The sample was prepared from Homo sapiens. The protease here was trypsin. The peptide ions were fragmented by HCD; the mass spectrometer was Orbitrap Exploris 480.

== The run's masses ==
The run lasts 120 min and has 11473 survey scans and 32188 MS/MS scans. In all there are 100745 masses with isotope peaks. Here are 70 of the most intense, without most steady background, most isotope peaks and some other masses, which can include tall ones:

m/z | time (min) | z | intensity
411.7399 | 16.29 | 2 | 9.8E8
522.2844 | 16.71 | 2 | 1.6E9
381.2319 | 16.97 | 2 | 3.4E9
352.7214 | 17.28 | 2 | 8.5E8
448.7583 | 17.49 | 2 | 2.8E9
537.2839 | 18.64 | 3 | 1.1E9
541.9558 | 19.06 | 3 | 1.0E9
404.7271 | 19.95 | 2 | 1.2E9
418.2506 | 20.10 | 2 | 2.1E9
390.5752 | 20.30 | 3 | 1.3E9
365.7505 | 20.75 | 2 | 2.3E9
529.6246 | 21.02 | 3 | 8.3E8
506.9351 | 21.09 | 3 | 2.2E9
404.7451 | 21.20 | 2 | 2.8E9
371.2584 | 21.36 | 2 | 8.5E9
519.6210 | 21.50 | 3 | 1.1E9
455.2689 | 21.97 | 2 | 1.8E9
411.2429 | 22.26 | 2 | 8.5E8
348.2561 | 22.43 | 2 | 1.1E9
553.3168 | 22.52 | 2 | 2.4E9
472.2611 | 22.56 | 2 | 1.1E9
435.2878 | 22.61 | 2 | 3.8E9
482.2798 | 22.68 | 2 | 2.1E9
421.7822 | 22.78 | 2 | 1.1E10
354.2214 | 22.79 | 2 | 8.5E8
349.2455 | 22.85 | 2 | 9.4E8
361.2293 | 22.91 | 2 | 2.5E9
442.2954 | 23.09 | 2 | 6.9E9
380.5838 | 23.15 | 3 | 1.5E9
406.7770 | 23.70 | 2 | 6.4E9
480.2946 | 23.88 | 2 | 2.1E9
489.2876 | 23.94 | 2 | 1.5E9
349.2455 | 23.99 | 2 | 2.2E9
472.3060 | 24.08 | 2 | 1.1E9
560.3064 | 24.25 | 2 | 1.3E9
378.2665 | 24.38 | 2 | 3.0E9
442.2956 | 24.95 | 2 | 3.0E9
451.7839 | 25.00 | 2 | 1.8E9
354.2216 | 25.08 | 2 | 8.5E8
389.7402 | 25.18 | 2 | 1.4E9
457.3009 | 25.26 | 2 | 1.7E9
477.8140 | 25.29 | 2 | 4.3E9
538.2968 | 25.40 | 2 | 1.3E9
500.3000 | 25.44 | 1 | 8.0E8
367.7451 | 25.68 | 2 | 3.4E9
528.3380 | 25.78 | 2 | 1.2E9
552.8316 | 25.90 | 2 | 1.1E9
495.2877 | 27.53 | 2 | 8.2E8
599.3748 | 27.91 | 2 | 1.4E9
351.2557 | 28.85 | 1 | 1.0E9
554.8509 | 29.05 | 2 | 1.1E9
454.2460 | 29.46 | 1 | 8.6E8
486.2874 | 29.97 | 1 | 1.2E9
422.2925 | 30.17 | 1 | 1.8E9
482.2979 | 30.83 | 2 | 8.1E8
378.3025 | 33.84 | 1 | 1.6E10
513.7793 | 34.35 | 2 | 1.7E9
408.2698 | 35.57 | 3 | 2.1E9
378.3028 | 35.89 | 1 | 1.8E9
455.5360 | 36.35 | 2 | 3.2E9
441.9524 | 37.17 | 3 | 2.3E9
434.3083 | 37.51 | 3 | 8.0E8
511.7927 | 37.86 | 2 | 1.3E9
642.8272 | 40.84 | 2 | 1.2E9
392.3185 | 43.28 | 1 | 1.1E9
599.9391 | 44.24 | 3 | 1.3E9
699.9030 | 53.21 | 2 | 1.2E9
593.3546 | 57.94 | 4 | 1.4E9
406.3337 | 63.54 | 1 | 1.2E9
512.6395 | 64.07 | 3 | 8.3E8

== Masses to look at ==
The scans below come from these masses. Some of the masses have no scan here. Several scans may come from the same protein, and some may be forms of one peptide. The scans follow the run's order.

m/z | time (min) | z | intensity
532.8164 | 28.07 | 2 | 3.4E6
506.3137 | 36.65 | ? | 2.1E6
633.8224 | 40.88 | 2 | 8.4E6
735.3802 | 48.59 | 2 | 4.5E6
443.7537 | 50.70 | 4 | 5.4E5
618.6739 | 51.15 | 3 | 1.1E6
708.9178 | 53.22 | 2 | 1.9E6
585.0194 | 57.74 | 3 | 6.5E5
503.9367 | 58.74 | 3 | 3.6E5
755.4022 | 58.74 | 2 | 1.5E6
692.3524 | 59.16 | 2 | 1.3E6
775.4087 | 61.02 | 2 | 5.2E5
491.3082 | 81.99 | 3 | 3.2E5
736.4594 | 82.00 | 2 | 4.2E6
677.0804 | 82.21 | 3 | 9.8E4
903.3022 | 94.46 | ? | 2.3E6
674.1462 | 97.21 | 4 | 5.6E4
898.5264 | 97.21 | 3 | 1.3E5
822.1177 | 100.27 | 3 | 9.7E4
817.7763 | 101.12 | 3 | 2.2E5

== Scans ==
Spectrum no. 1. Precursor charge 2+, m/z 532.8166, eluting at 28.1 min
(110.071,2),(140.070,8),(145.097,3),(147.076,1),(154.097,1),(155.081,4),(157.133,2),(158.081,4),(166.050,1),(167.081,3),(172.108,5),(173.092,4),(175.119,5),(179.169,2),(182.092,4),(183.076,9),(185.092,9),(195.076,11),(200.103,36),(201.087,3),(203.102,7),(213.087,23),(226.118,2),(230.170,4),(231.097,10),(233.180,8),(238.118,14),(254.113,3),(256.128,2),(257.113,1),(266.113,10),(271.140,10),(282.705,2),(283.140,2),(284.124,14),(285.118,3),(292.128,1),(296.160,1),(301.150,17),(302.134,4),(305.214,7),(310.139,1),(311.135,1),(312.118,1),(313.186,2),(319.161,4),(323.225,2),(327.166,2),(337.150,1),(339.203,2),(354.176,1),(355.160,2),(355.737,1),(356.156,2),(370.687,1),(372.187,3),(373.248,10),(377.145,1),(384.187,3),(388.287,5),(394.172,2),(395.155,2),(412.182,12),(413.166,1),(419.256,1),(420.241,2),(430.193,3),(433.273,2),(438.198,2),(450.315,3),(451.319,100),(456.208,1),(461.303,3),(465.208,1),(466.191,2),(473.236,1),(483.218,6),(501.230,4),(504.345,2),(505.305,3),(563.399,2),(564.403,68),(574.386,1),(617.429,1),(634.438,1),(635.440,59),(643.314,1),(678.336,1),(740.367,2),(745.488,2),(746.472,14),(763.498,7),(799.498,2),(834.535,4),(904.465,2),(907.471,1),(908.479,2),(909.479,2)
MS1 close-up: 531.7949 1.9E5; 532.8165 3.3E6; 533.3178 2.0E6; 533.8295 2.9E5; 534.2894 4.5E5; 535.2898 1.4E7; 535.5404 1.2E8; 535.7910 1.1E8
Interpreted peaks: [(451.319, "y1 +K[+304.2071]"), (564.403, "y2 +L"), (635.440, "y3 +A"), (763.498, "y4 +Q"), (834.535, "y5 +A"), (231.097, "b2 +ET"), (302.134, "b3 +A"), (430.193, "b4 +Q"), (501.230, "b5 +A"), (617.429, "y3-H2O"), (745.488, "y4-H2O"), (746.472, "y4-NH3"), (213.087, "b2-H2O"), (284.124, "b3-H2O"), (412.182, "b4-H2O"), (413.166, "b4-NH3"), (483.218, "b5-H2O"), (203.102, "a2"), (473.236, "a5"), (145.097, "internal TA-CO"), (155.081, "internal TA-H2O"), (172.108, "internal AQ-CO"), (173.092, "internal TA"), (200.103, "internal AQ"), (271.140, "internal AQA"), (283.140, "internal TAQ-H2O"), (301.150, "internal TAQ"), (313.186, "internal QAL"), (372.187, "internal TAQA"), (305.214, "tag ion")]
Top candidate: ETAQALK[+304.2071]
Chance of being right: 75%
Other candidates: ETAQAIK[+304.2071] (prob. 20%)
The sequence fits with Ile and with Leu.

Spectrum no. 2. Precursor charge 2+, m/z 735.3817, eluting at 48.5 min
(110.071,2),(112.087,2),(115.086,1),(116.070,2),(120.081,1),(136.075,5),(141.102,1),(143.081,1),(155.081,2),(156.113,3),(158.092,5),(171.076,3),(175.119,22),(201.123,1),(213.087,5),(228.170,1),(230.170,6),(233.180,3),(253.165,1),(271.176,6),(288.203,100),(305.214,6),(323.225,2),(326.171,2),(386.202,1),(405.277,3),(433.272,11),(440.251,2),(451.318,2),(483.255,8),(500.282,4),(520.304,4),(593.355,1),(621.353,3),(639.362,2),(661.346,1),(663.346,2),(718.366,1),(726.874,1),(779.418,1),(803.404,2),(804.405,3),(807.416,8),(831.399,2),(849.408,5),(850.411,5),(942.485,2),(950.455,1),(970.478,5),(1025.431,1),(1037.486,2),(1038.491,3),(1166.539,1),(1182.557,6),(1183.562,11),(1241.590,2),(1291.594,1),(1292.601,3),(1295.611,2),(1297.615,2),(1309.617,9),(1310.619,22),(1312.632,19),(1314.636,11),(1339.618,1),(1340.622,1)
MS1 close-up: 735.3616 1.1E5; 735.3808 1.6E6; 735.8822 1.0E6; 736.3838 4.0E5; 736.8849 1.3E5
Interpreted peaks: [(175.119, "y1 +R"), (288.203, "y2 +L"), (500.282, "y4 +PD"), (663.346, "y5 +Y"), (849.408, "y7 +N[+0.9840]A"), (950.455, "y8 +T"), (1037.486, "y9 +S"), (433.272, "b1 +[+304.2071]-Q"), (520.304, "b2 +S"), (621.353, "b3 +T"), (807.416, "b5 +N[+0.9840]A"), (970.478, "b6 +Y"), (1182.557, "b8 +PD"), (158.092, "y1-NH3"), (271.176, "y2-NH3"), (386.202, "y3-NH3"), (483.255, "y4-NH3"), (831.399, "y7-H2O"), (718.366, "b4-H2O"), (405.277, "a1"), (593.355, "a3"), (779.418, "a5"), (942.485, "a6"), (213.087, "internal PD"), (326.171, "internal PDL"), (112.087, "imm. R-NH3"), (136.075, "imm. Y"), (305.214, "tag ion"), (850.411, "y7 iso1"), (1038.491, "y9 iso1")]
Top candidate: [+304.2071]-QSTN[+0.9840]AYPDLR
Chance of being right: 95%

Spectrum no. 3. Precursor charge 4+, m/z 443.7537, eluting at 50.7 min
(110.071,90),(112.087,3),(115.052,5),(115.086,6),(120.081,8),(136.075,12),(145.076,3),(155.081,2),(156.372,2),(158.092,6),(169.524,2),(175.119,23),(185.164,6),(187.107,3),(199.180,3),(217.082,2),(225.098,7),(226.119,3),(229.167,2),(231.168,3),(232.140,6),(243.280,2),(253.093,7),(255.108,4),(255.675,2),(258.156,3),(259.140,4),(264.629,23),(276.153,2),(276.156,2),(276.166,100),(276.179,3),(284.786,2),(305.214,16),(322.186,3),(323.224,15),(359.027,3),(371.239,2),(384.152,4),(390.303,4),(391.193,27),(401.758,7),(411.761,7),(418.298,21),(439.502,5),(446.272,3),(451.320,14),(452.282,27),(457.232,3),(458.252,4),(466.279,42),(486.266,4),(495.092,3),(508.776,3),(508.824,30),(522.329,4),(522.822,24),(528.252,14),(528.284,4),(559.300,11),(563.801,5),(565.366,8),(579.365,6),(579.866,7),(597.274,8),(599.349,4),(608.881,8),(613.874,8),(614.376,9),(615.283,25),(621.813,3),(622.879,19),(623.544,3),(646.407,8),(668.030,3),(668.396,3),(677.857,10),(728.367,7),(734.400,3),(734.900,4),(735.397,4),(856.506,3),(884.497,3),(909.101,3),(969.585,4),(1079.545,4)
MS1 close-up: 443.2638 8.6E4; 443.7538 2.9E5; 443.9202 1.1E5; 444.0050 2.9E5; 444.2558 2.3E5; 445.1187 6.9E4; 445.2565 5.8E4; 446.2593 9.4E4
Interpreted peaks: [(175.119, "y1 +R"), (276.166, "y2 +T"), (391.193, "y3 +D"), (528.252, "y4 +H"), (264.629, "y4^2+"), (615.283, "y5 +S"), (728.367, "y6 +I"), (563.801, "y9^2+ +REI"), (677.857, "y11^2+ +ID"), (418.298, "b1 +[+304.2071]-L"), (646.407, "b3 +ID"), (401.758, "b4^2+ +R"), (466.279, "b5^2+ +E"), (522.822, "b6^2+ +I"), (579.365, "b7^2+ +I"), (622.879, "b8^2+ +S"), (158.092, "y1-NH3"), (258.156, "y2-H2O"), (259.140, "y2-NH3"), (597.274, "y5-H2O"), (613.874, "b8-H2O^2+"), (390.303, "a1"), (439.502, "precursor-NH3^4+"), (217.082, "internal DT"), (225.098, "internal SH"), (253.093, "internal HD"), (110.071, "imm. H"), (112.087, "imm. R-NH3"), (305.214, "tag ion"), (579.866, "b7^2+ iso1"), (614.376, "b8-H2O^2+ iso1")]
Top candidate: [+304.2071]-LIDREIISHDTR
Chance of being right: 99%

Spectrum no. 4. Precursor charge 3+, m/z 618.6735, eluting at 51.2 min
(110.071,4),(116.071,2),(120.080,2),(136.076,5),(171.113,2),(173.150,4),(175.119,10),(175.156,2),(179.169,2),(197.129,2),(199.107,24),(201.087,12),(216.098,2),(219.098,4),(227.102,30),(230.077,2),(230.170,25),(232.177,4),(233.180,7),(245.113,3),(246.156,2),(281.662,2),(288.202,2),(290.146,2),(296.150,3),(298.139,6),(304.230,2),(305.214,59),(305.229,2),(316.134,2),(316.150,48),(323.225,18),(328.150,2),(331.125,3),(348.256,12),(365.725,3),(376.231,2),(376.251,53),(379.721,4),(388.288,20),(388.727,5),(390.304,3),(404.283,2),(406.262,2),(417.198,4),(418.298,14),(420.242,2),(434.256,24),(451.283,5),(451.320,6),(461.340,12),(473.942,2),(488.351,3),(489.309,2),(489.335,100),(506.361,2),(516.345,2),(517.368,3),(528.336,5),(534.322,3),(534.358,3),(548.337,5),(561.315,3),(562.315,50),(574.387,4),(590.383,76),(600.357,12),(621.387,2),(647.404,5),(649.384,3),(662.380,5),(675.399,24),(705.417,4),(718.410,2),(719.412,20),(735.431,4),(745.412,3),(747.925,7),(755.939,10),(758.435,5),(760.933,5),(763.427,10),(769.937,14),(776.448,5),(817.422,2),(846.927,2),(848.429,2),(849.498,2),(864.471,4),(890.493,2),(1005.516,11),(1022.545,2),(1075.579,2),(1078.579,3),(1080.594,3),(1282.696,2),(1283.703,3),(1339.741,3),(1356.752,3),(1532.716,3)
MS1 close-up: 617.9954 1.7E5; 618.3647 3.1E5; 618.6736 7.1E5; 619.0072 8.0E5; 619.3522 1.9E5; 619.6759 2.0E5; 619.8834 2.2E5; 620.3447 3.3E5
Interpreted peaks: [(219.098, "y2 +EA"), (316.150, "y3 +P"), (417.198, "y4 +T"), (849.498, "y5 +K[+304.2071]"), (1078.579, "y7 +ND"), (434.256, "b1 +[+304.2071]-E"), (562.315, "b2 +Q"), (675.399, "b3 +L"), (776.448, "b4 +T"), (890.493, "b5 +N"), (1005.516, "b6 +D"), (719.412, "b7^2+ +K[+304.2071]"), (769.937, "b8^2+ +T"), (201.087, "y2-H2O"), (298.139, "y3-H2O"), (758.435, "b4-H2O"), (760.933, "b8-H2O^2+"), (406.262, "a1"), (534.322, "a2"), (647.404, "a3"), (328.150, "internal TPE"), (331.125, "internal TND"), (649.384, "internal DK[+304.2071]T"), (662.380, "internal NDK[+304.2071]"), (763.427, "internal TNDK[+304.2071]"), (305.214, "tag ion")]
Top candidate: [+304.2071]-EQLTNDK[+304.2071]TPEA
Chance of being right: 99%

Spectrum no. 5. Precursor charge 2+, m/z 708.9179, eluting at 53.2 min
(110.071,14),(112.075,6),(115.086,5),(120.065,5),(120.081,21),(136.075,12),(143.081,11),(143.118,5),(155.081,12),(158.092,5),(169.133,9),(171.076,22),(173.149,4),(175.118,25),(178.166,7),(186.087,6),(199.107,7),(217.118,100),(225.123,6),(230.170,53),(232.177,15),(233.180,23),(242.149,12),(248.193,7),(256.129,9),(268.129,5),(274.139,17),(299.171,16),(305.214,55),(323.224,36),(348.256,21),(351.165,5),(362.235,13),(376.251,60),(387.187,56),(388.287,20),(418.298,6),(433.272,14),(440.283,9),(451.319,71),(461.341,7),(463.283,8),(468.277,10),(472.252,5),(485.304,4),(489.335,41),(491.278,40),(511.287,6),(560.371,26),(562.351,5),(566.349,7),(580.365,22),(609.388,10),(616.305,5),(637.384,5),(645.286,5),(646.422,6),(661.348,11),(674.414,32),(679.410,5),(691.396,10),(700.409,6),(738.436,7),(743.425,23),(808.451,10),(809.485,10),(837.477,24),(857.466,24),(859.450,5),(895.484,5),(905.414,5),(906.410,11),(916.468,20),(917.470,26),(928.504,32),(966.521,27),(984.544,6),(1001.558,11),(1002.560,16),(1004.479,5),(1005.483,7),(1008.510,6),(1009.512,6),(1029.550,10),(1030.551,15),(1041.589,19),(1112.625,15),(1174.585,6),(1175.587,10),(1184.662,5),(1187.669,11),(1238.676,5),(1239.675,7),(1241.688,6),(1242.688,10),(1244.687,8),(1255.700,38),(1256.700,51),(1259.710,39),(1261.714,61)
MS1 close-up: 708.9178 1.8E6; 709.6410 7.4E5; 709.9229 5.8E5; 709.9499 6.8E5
Interpreted peaks: [(451.319, "y1 +K[+304.2071]"), (580.365, "y2 +E"), (743.425, "y3 +Y"), (857.466, "y4 +N"), (928.504, "y5 +A"), (1041.589, "y6 +I"), (376.251, "b1 +[+304.2071]-A"), (489.335, "b2 +I"), (560.371, "b3 +A"), (674.414, "b4 +N"), (837.477, "b5 +Y"), (966.521, "b6 +E"), (562.351, "y2-H2O"), (348.256, "a1"), (461.341, "a2"), (646.422, "a4"), (809.485, "a5"), (700.409, "precursor-NH3^2+"), (299.171, "internal IAN"), (136.075, "imm. Y"), (305.214, "tag ion")]
Top candidate: [+304.2071]-AIANYEK[+304.2071]
Chance of being right: 99%

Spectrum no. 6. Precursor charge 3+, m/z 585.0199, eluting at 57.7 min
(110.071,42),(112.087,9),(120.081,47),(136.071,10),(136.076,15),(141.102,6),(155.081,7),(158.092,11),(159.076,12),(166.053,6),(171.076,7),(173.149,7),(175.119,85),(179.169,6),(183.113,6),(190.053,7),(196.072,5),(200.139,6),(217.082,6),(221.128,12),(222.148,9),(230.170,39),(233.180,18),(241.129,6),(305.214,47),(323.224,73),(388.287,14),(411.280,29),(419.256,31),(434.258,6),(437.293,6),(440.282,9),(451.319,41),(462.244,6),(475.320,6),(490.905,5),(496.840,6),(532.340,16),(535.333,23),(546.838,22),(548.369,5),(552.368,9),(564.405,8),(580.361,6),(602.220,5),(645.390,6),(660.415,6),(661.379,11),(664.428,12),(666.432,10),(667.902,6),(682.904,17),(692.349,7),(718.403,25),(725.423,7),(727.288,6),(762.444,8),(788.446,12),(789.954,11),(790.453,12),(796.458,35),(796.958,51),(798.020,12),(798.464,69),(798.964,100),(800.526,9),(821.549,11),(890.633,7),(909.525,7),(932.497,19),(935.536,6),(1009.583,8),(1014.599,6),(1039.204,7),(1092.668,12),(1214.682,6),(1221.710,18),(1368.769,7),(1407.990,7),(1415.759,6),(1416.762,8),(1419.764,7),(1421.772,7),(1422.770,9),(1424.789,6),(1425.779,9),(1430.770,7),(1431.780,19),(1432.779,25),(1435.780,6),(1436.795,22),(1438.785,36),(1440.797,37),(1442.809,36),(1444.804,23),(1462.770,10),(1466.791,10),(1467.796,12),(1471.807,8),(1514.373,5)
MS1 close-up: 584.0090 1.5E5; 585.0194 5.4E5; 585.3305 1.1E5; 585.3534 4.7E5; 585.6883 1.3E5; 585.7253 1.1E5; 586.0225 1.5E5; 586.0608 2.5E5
Interpreted peaks: [(175.119, "y1 +R"), (821.549, "y4 +K[+304.2071]LT"), (411.280, "y4^2+"), (1092.668, "y7 +GVD"), (546.838, "y7^2+"), (1221.710, "y8 +E"), (667.902, "y9^2+ +I"), (419.256, "b1 +[+304.2071]-N"), (532.340, "b2 +I"), (661.379, "b3 +E"), (718.403, "b4 +G"), (932.497, "b6 +VD"), (682.904, "b7^2+ +K[+304.2071]"), (158.092, "y1-NH3"), (112.087, "imm. R-NH3"), (305.214, "tag ion")]
Top candidate: [+304.2071]-NIEGVDK[+304.2071]LTR
Chance of being right: 99%

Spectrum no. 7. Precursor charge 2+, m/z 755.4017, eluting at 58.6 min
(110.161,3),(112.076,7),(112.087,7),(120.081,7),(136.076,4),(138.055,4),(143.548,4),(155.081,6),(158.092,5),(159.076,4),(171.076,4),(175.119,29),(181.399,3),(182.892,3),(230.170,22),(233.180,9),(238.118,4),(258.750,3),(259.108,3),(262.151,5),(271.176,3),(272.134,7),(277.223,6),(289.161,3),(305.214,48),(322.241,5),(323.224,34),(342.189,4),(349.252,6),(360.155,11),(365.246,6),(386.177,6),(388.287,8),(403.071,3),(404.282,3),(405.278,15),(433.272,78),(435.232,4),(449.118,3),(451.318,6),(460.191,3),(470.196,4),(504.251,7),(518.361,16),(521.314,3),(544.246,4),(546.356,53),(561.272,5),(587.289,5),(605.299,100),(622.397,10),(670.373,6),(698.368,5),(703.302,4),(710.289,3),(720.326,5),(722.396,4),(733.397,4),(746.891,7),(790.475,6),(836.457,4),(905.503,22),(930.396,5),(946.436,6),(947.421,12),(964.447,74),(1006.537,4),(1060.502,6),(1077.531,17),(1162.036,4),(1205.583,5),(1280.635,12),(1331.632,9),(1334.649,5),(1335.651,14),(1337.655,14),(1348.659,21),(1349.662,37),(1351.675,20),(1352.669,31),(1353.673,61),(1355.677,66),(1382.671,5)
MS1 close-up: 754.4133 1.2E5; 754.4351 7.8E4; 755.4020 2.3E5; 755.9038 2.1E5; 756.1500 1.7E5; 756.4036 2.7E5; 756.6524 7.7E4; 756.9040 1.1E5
Interpreted peaks: [(175.119, "y1 +R"), (289.161, "y2 +N"), (504.251, "y4 +TN"), (605.299, "y5 +T"), (720.326, "y6 +D"), (964.447, "y8 +PF"), (1077.531, "y9 +I"), (433.272, "b1 +[+304.2071]-Q"), (546.356, "b2 +I"), (790.475, "b4 +PF"), (905.503, "b5 +D"), (158.092, "y1-NH3"), (272.134, "y2-NH3"), (386.177, "y3-NH3"), (587.289, "y5-H2O"), (703.302, "y6-NH3"), (946.436, "y8-H2O"), (947.421, "y8-NH3"), (1060.502, "y9-NH3"), (405.278, "a1"), (518.361, "a2"), (746.891, "precursor-NH3^2+"), (360.155, "internal PFD"), (112.087, "imm. R-NH3"), (120.081, "imm. F"), (305.214, "tag ion")]
Top candidate: [+304.2071]-QIPFDTTNNR
Chance of being right: 99%

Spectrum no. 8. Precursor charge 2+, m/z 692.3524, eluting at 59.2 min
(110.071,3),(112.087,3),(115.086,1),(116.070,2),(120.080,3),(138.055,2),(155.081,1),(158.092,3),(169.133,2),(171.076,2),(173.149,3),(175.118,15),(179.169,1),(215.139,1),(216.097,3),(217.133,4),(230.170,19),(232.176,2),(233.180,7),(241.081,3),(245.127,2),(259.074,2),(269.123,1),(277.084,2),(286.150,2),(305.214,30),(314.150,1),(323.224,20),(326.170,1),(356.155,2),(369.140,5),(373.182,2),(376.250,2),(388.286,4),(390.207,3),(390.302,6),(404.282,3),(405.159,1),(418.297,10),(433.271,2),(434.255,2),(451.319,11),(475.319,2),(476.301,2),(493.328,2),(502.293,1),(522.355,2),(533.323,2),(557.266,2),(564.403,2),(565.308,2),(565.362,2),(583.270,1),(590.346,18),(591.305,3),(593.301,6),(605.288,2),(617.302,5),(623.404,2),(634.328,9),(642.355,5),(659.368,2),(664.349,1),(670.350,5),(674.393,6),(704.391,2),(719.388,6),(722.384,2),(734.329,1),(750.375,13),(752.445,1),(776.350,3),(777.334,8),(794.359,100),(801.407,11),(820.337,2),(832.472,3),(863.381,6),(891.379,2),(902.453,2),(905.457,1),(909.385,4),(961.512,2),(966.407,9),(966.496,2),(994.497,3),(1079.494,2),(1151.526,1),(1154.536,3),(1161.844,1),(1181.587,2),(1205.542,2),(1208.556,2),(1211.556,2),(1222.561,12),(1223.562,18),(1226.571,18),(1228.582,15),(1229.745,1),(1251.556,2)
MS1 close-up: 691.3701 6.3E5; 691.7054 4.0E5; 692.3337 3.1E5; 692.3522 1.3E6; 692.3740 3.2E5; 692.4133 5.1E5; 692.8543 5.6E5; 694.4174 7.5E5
Interpreted peaks: [(175.118, "y1 +R"), (390.207, "y3 +SQ"), (634.328, "y5 +PF"), (794.359, "y6 +C[+57.0215]"), (909.385, "y7 +N[+0.9840]"), (966.407, "y8 +G"), (418.297, "b1 +[+304.2071]-I"), (475.319, "b2 +G"), (590.346, "b3 +N[+0.9840]"), (750.375, "b4 +C[+57.0215]"), (994.497, "b6 +PF"), (158.092, "y1-NH3"), (286.150, "y2-NH3"), (373.182, "y3-NH3"), (617.302, "y5-NH3"), (776.350, "y6-H2O"), (777.334, "y6-NH3"), (891.379, "y7-H2O"), (390.302, "a1"), (722.384, "a4"), (966.496, "a6"), (216.097, "internal SQ"), (217.133, "internal PF-CO"), (245.127, "internal PF"), (405.159, "internal C[+57.0215]PF"), (112.087, "imm. R-NH3"), (120.080, "imm. F"), (305.214, "tag ion")]
Top candidate: [+304.2071]-IGN[+0.9840]C[+57.0215]PFSQR
Chance of being right: 99%

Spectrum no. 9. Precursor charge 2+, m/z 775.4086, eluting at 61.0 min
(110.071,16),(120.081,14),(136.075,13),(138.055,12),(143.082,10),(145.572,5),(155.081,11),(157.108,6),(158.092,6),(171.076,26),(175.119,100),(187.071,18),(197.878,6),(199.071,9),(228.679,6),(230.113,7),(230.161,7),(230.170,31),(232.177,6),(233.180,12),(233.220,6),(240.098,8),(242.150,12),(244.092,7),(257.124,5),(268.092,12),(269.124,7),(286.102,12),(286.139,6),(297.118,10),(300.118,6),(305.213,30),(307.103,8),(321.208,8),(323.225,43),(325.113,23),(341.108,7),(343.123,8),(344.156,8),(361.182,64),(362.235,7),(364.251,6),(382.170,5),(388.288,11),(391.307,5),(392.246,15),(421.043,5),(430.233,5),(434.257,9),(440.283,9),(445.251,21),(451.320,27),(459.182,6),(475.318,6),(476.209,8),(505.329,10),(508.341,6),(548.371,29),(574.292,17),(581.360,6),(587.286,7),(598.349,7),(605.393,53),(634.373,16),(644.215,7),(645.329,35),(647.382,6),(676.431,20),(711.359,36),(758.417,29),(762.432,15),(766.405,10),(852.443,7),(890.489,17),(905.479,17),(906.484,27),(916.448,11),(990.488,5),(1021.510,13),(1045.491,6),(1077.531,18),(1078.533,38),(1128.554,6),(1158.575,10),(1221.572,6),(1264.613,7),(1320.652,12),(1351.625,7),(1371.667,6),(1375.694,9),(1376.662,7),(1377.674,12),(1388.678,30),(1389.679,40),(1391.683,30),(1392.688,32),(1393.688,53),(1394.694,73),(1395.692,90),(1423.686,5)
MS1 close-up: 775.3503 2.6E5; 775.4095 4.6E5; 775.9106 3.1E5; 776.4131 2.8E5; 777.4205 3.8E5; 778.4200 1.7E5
Interpreted peaks: [(175.119, "y1 +R"), (361.182, "y3 +AD"), (476.209, "y4 +D"), (916.448, "y8"), (1045.491, "y9 +E"), (1158.575, "y10 +L"), (392.246, "b1 +[+304.2071]-S"), (505.329, "b2 +L"), (634.373, "b3 +E"), (762.432, "b4 +Q"), (890.489, "b5 +Q"), (1375.694, "b10"), (157.108, "y1-H2O"), (158.092, "y1-NH3"), (344.156, "y3-NH3"), (459.182, "y4-NH3"), (364.251, "a1"), (766.405, "precursor-H2O^2+"), (305.213, "tag ion")]
Top candidate: [+304.2071]-SLEQQLADADR
Chance of being right: 99%

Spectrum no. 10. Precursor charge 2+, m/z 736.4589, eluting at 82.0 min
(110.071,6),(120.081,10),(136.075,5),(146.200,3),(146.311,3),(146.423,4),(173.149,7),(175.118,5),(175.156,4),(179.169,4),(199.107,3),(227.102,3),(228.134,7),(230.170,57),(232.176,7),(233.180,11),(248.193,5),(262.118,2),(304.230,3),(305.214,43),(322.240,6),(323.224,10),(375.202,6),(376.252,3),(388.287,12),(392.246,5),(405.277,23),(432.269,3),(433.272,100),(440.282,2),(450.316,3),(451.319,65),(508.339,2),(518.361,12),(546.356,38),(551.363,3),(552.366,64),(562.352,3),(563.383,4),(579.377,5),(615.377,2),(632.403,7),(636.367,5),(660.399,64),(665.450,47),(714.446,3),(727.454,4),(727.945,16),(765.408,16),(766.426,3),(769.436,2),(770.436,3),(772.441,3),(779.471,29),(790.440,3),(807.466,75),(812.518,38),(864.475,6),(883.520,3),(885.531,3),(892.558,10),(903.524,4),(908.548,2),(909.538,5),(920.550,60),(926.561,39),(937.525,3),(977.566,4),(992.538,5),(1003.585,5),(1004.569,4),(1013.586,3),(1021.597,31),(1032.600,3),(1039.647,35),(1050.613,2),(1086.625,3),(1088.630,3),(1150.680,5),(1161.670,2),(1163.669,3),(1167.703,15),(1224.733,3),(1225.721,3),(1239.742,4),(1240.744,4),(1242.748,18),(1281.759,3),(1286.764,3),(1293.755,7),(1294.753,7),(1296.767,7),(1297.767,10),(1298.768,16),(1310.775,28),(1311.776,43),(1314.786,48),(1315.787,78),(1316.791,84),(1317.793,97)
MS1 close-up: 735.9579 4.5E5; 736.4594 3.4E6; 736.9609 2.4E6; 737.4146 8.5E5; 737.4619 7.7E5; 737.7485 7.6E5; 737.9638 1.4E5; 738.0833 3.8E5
Interpreted peaks: [(451.319, "y1 +K[+304.2071]"), (552.366, "y2 +T"), (665.450, "y3 +L"), (812.518, "y4 +F"), (926.561, "y5 +N"), (1039.647, "y6 +L"), (433.272, "b1 +[+304.2071]-Q"), (546.356, "b2 +L"), (660.399, "b3 +N"), (807.466, "b4 +F"), (920.550, "b5 +L"), (1021.597, "b6 +T"), (908.548, "y5-H2O"), (909.538, "y5-NH3"), (790.440, "b4-NH3"), (903.524, "b5-NH3"), (1003.585, "b6-H2O"), (1004.569, "b6-NH3"), (405.277, "a1"), (518.361, "a2"), (632.403, "a3"), (779.471, "a4"), (892.558, "a5"), (727.454, "precursor-H2O^2+"), (727.945, "precursor-NH3^2+"), (228.134, "internal LN"), (262.118, "internal NF"), (375.202, "internal LNF"), (120.081, "imm. F"), (305.214, "tag ion")]
Top candidate: [+304.2071]-QLNFLTK[+304.2071]
Chance of being right: 99%
Likely co-fragmented peptide: [+304.2071]-SPFEVQVSPEAGVQK[+304.2071], charge 3, m/z 737.41; its peaks: y2 579.377, b3 636.367, b4 765.408, b5 864.475, b6 992.538, y7 1032.600

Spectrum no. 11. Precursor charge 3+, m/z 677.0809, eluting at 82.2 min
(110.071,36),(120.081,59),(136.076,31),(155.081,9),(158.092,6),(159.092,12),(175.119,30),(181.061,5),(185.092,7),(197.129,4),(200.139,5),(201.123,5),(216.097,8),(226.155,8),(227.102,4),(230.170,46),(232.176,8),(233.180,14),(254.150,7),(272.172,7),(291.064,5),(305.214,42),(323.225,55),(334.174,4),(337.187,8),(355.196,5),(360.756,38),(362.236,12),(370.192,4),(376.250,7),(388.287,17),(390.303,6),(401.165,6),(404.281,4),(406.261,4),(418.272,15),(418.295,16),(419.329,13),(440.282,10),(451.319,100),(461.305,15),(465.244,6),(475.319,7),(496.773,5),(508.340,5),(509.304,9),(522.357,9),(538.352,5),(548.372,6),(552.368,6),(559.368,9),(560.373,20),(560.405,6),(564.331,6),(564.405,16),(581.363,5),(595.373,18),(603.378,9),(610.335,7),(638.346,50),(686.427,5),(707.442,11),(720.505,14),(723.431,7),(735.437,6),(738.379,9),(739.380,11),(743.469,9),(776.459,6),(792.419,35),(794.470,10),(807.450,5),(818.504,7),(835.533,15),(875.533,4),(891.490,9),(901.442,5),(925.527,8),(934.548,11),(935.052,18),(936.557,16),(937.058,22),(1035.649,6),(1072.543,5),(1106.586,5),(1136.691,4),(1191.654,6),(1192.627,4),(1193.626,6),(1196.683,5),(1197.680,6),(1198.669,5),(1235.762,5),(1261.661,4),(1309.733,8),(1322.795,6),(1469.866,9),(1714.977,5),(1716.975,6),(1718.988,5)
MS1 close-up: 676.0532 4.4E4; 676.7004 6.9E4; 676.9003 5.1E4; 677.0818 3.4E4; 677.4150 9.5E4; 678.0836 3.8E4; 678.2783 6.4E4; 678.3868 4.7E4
Interpreted peaks: [(175.119, "y1 +R"), (720.505, "y3 +LK[+304.2071]"), (360.756, "y3^2+"), (835.533, "y4 +D"), (418.272, "y4^2+"), (1035.649, "y6 +TV"), (1136.691, "y7 +T"), (1235.762, "y8 +V"), (1322.795, "y9 +S"), (1469.866, "y10 +F"), (735.437, "y10^2+"), (362.236, "b1 +[+304.2071]-G"), (461.305, "b2 +V"), (560.373, "b3 +V"), (707.442, "b4 +F"), (794.470, "b5 +S"), (1309.733, "b10"), (158.092, "y1-NH3"), (818.504, "y4-NH3"), (776.459, "b5-H2O"), (875.533, "b6-H2O"), (334.174, "internal VFS"), (120.081, "imm. F"), (305.214, "tag ion")]
Top candidate: [+304.2071]-GVVFSVTTVDLK[+304.2071]R
Chance of being right: 99%

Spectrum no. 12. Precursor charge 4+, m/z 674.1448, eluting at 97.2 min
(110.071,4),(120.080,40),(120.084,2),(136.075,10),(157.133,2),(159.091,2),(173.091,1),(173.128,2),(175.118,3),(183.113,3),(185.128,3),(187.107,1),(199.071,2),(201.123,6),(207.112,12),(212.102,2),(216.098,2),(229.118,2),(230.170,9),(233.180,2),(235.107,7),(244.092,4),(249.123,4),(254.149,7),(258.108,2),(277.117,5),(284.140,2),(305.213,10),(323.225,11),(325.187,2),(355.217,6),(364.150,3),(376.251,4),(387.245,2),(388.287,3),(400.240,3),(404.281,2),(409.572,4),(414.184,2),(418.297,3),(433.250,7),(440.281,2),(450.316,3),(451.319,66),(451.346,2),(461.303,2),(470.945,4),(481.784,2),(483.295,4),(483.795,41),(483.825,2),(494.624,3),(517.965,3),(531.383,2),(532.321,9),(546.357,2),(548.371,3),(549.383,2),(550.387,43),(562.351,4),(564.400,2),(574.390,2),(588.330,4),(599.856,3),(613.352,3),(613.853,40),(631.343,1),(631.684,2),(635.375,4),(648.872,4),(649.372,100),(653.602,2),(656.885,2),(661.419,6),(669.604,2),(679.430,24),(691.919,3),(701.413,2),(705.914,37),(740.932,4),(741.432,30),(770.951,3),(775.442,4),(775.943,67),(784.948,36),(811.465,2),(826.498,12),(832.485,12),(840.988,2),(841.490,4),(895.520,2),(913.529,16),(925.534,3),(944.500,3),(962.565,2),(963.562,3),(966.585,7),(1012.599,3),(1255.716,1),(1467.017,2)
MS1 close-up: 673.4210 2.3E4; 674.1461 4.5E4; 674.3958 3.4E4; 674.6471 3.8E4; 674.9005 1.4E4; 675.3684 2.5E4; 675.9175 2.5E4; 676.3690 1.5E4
Interpreted peaks: [(451.319, "y1 +K[+304.2071]"), (550.387, "y2 +V"), (679.430, "y3 +E"), (826.498, "y4 +F"), (913.529, "y5 +S"), (1012.599, "y6 +V"), (966.585, "b3 +[+304.2071]-K[+304.2071]ND"), (483.795, "b3^2+"), (532.321, "b4^2+ +P"), (613.853, "b5^2+ +Y"), (649.372, "b6^2+ +A"), (705.914, "b7^2+ +L"), (741.432, "b8^2+ +A"), (784.948, "b9^2+ +S"), (841.490, "b10^2+ +L"), (661.419, "y3-H2O"), (895.520, "y5-H2O"), (775.943, "b9-H2O^2+"), (832.485, "b10-H2O^2+"), (925.534, "b12-H2O^2+"), (157.133, "internal AL-CO"), (173.128, "internal SL-CO"), (183.113, "internal SL-H2O"), (185.128, "internal AL"), (187.107, "internal VS"), (201.123, "internal SL"), (207.112, "internal YA-CO"), (229.118, "internal EV"), (235.107, "internal YA"), (249.123, "internal FE-CO"), (277.117, "internal FE"), (364.150, "internal SFE"), (120.080, "imm. F"), (136.075, "imm. Y"), (305.213, "tag ion")]
Top candidate: [+304.2071]-K[+304.2071]NDPYALASLVSFEVK[+304.2071]
Chance of being right: 99%

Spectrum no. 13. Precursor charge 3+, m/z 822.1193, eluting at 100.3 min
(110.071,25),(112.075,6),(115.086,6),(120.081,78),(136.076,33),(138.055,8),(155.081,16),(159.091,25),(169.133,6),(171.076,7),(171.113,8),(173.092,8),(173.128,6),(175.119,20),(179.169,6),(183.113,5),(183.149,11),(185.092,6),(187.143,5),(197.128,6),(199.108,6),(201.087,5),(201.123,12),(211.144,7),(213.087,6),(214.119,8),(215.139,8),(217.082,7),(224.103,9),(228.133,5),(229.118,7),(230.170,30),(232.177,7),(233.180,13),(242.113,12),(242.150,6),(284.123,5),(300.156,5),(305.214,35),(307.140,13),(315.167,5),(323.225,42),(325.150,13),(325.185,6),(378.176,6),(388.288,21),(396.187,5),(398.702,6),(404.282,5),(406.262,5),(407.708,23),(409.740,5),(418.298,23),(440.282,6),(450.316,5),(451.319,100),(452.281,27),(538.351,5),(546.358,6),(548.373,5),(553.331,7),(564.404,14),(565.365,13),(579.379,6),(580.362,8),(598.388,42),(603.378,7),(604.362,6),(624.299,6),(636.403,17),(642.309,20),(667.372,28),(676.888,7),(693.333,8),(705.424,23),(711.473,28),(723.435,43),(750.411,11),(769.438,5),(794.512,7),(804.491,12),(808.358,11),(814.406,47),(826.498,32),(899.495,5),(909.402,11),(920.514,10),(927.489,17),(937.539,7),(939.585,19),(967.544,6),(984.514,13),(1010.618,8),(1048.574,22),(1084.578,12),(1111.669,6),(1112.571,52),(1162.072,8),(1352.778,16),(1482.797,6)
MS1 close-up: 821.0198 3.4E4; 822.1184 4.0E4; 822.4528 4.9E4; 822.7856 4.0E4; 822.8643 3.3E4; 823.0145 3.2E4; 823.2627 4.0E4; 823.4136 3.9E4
Interpreted peaks: [(451.319, "y1 +K[+304.2071]"), (598.388, "y2 +F"), (711.473, "y3 +L"), (826.498, "y4 +D"), (939.585, "y5 +L"), (1010.618, "y6 +A"), (1111.669, "y7 +T"), (1352.778, "y10 +PGS"), (676.888, "y10^2+"), (769.438, "y12^2+ +GQ"), (899.495, "y14^2+ +M[+15.9949]L"), (452.281, "b1 +[+304.2071]-F"), (553.331, "b2 +T"), (667.372, "b3 +N"), (814.406, "b4 +M[+15.9949]"), (927.489, "b5 +L"), (984.514, "b6 +G"), (1112.571, "b7 +Q"), (750.411, "b4-CH4SO"), (920.514, "b6-CH4SO"), (1048.574, "b7-CH4SO"), (1084.578, "a7"), (224.103, "internal PGS-H2O"), (242.113, "internal PGS"), (300.156, "internal ALD"), (120.081, "imm. F"), (305.214, "tag ion")]
Top candidate: [+304.2071]-FTNM[+15.9949]LGQPGSTALDLFK[+304.2071]
Chance of being right: 99%
Likely co-fragmented peptide: [+304.2071]-IYTSPTWSAFVTDSSWSAR, charge 3, m/z 822.75; its peaks: y1 175.119, y6 693.333, y7 808.358, y8 909.402, b6 967.544

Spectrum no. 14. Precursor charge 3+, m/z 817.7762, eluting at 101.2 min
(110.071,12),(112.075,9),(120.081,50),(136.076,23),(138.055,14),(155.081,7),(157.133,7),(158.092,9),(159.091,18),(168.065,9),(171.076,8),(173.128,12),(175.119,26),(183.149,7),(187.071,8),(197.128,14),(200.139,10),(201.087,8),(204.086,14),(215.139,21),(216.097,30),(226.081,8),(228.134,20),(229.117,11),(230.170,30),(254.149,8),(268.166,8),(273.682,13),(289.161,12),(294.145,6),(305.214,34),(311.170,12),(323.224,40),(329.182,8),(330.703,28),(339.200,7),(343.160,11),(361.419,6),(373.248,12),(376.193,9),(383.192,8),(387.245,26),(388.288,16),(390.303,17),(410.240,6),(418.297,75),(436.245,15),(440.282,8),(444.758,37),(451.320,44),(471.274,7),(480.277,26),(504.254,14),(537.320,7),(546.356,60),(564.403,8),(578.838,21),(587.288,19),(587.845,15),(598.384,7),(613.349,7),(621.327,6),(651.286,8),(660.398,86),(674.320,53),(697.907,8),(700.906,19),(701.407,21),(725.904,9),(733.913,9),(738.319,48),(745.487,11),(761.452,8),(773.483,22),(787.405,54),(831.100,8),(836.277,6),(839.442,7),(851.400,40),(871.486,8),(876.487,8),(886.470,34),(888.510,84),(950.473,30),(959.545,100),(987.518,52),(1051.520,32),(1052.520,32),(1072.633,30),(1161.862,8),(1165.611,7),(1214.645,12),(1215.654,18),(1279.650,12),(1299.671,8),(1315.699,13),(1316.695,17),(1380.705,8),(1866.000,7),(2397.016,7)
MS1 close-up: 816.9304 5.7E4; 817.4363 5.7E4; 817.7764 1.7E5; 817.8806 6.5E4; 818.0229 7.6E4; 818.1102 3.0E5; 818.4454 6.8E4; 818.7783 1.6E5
Interpreted peaks: [(175.119, "y1 +R"), (289.161, "y2 +N"), (376.193, "y3 +S"), (504.254, "y4 +Q"), (651.286, "y5 +M[+15.9949]"), (738.319, "y6 +S"), (851.400, "y7 +L"), (950.473, "y8 +V"), (1051.520, "y9 +T"), (418.297, "b1 +[+304.2071]-L"), (546.356, "b2 +Q"), (660.398, "b3 +N"), (773.483, "b4 +L"), (888.510, "b5 +D"), (959.545, "b6 +A"), (1072.633, "b7 +L"), (158.092, "y1-NH3"), (587.288, "y5-CH4SO"), (674.320, "y6-CH4SO"), (787.405, "y7-CH4SO"), (886.470, "y8-CH4SO"), (987.518, "y9-CH4SO"), (1214.645, "y11-CH4SO"), (1315.699, "y12-CH4SO"), (871.486, "b5-NH3"), (390.303, "a1"), (745.487, "a4"), (311.170, "internal LTN-H2O"), (329.182, "internal LTN"), (343.160, "internal NLD"), (305.214, "tag ion"), (1052.520, "y9 iso1"), (1215.654, "y11-CH4SO iso1"), (1316.695, "y12-CH4SO iso1")]
Top candidate: [+304.2071]-LQNLDALTNLTVLSM[+15.9949]QSNR
Chance of being right: 99%

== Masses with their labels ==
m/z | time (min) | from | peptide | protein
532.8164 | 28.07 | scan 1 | ETAQALK[+304.2071] (I or L uncertain) | TLN2 (or a close relative)
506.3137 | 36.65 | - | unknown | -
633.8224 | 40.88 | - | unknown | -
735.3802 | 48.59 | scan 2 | [+304.2071]-QSTN[+0.9840]AYPDLR | PROS1
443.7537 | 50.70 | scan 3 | [+304.2071]-LIDREIISHDTR | CYB5R3
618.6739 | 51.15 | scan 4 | [+304.2071]-EQLTNDK[+304.2071]TPEA | ITGA8
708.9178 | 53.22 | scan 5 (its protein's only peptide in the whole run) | [+304.2071]-AIANYEK[+304.2071] | NCF1B (or a close relative) (rests on one peptide)
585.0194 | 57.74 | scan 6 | [+304.2071]-NIEGVDK[+304.2071]LTR | PPP1R7
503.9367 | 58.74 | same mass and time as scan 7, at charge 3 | [+304.2071]-QIPFDTTNNR | ITGA8
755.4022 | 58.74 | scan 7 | [+304.2071]-QIPFDTTNNR | ITGA8
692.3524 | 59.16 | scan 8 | [+304.2071]-IGN[+0.9840]C[+57.0215]PFSQR | CLIC4 (or a close relative)
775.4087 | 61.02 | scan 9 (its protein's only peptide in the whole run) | [+304.2071]-SLEQQLADADR | UACA (rests on one peptide)
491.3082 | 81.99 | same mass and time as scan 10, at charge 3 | [+304.2071]-QLNFLTK[+304.2071] | ILK
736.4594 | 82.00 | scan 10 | [+304.2071]-QLNFLTK[+304.2071] | ILK
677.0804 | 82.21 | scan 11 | [+304.2071]-GVVFSVTTVDLK[+304.2071]R | CLIC4
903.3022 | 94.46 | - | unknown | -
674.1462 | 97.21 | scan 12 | [+304.2071]-K[+304.2071]NDPYALASLVSFEVK[+304.2071] | ITGA8
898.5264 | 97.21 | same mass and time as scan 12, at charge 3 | [+304.2071]-K[+304.2071]NDPYALASLVSFEVK[+304.2071] | ITGA8
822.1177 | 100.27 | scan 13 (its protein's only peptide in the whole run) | [+304.2071]-FTNM[+15.9949]LGQPGSTALDLFK[+304.2071] | PRPF40A (rests on one peptide)
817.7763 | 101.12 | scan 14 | [+304.2071]-LQNLDALTNLTVLSM[+15.9949]QSNR | PPP1R7

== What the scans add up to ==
- Scans 4, 7 and 12: 3 peptides of Integrin alpha-8 (ITGA8, P53708). These scans cover residues 108-117, 962-977 and 1053-1063 of its 1063 residues.
- Scans 6 and 14: 2 peptides of Protein phosphatase 1 regulatory subunit 7 (PPP1R7, Q15435). These scans cover residues 156-165 and 223-241 of its 360 residues.
- Scans 8 and 11: 2 peptides of Chloride intracellular channel protein 4 (CLIC4, Q9Y696). These scans cover residues 32-40 and 49-61 of its 253 residues. 1 of the peptides could also come from a close relative.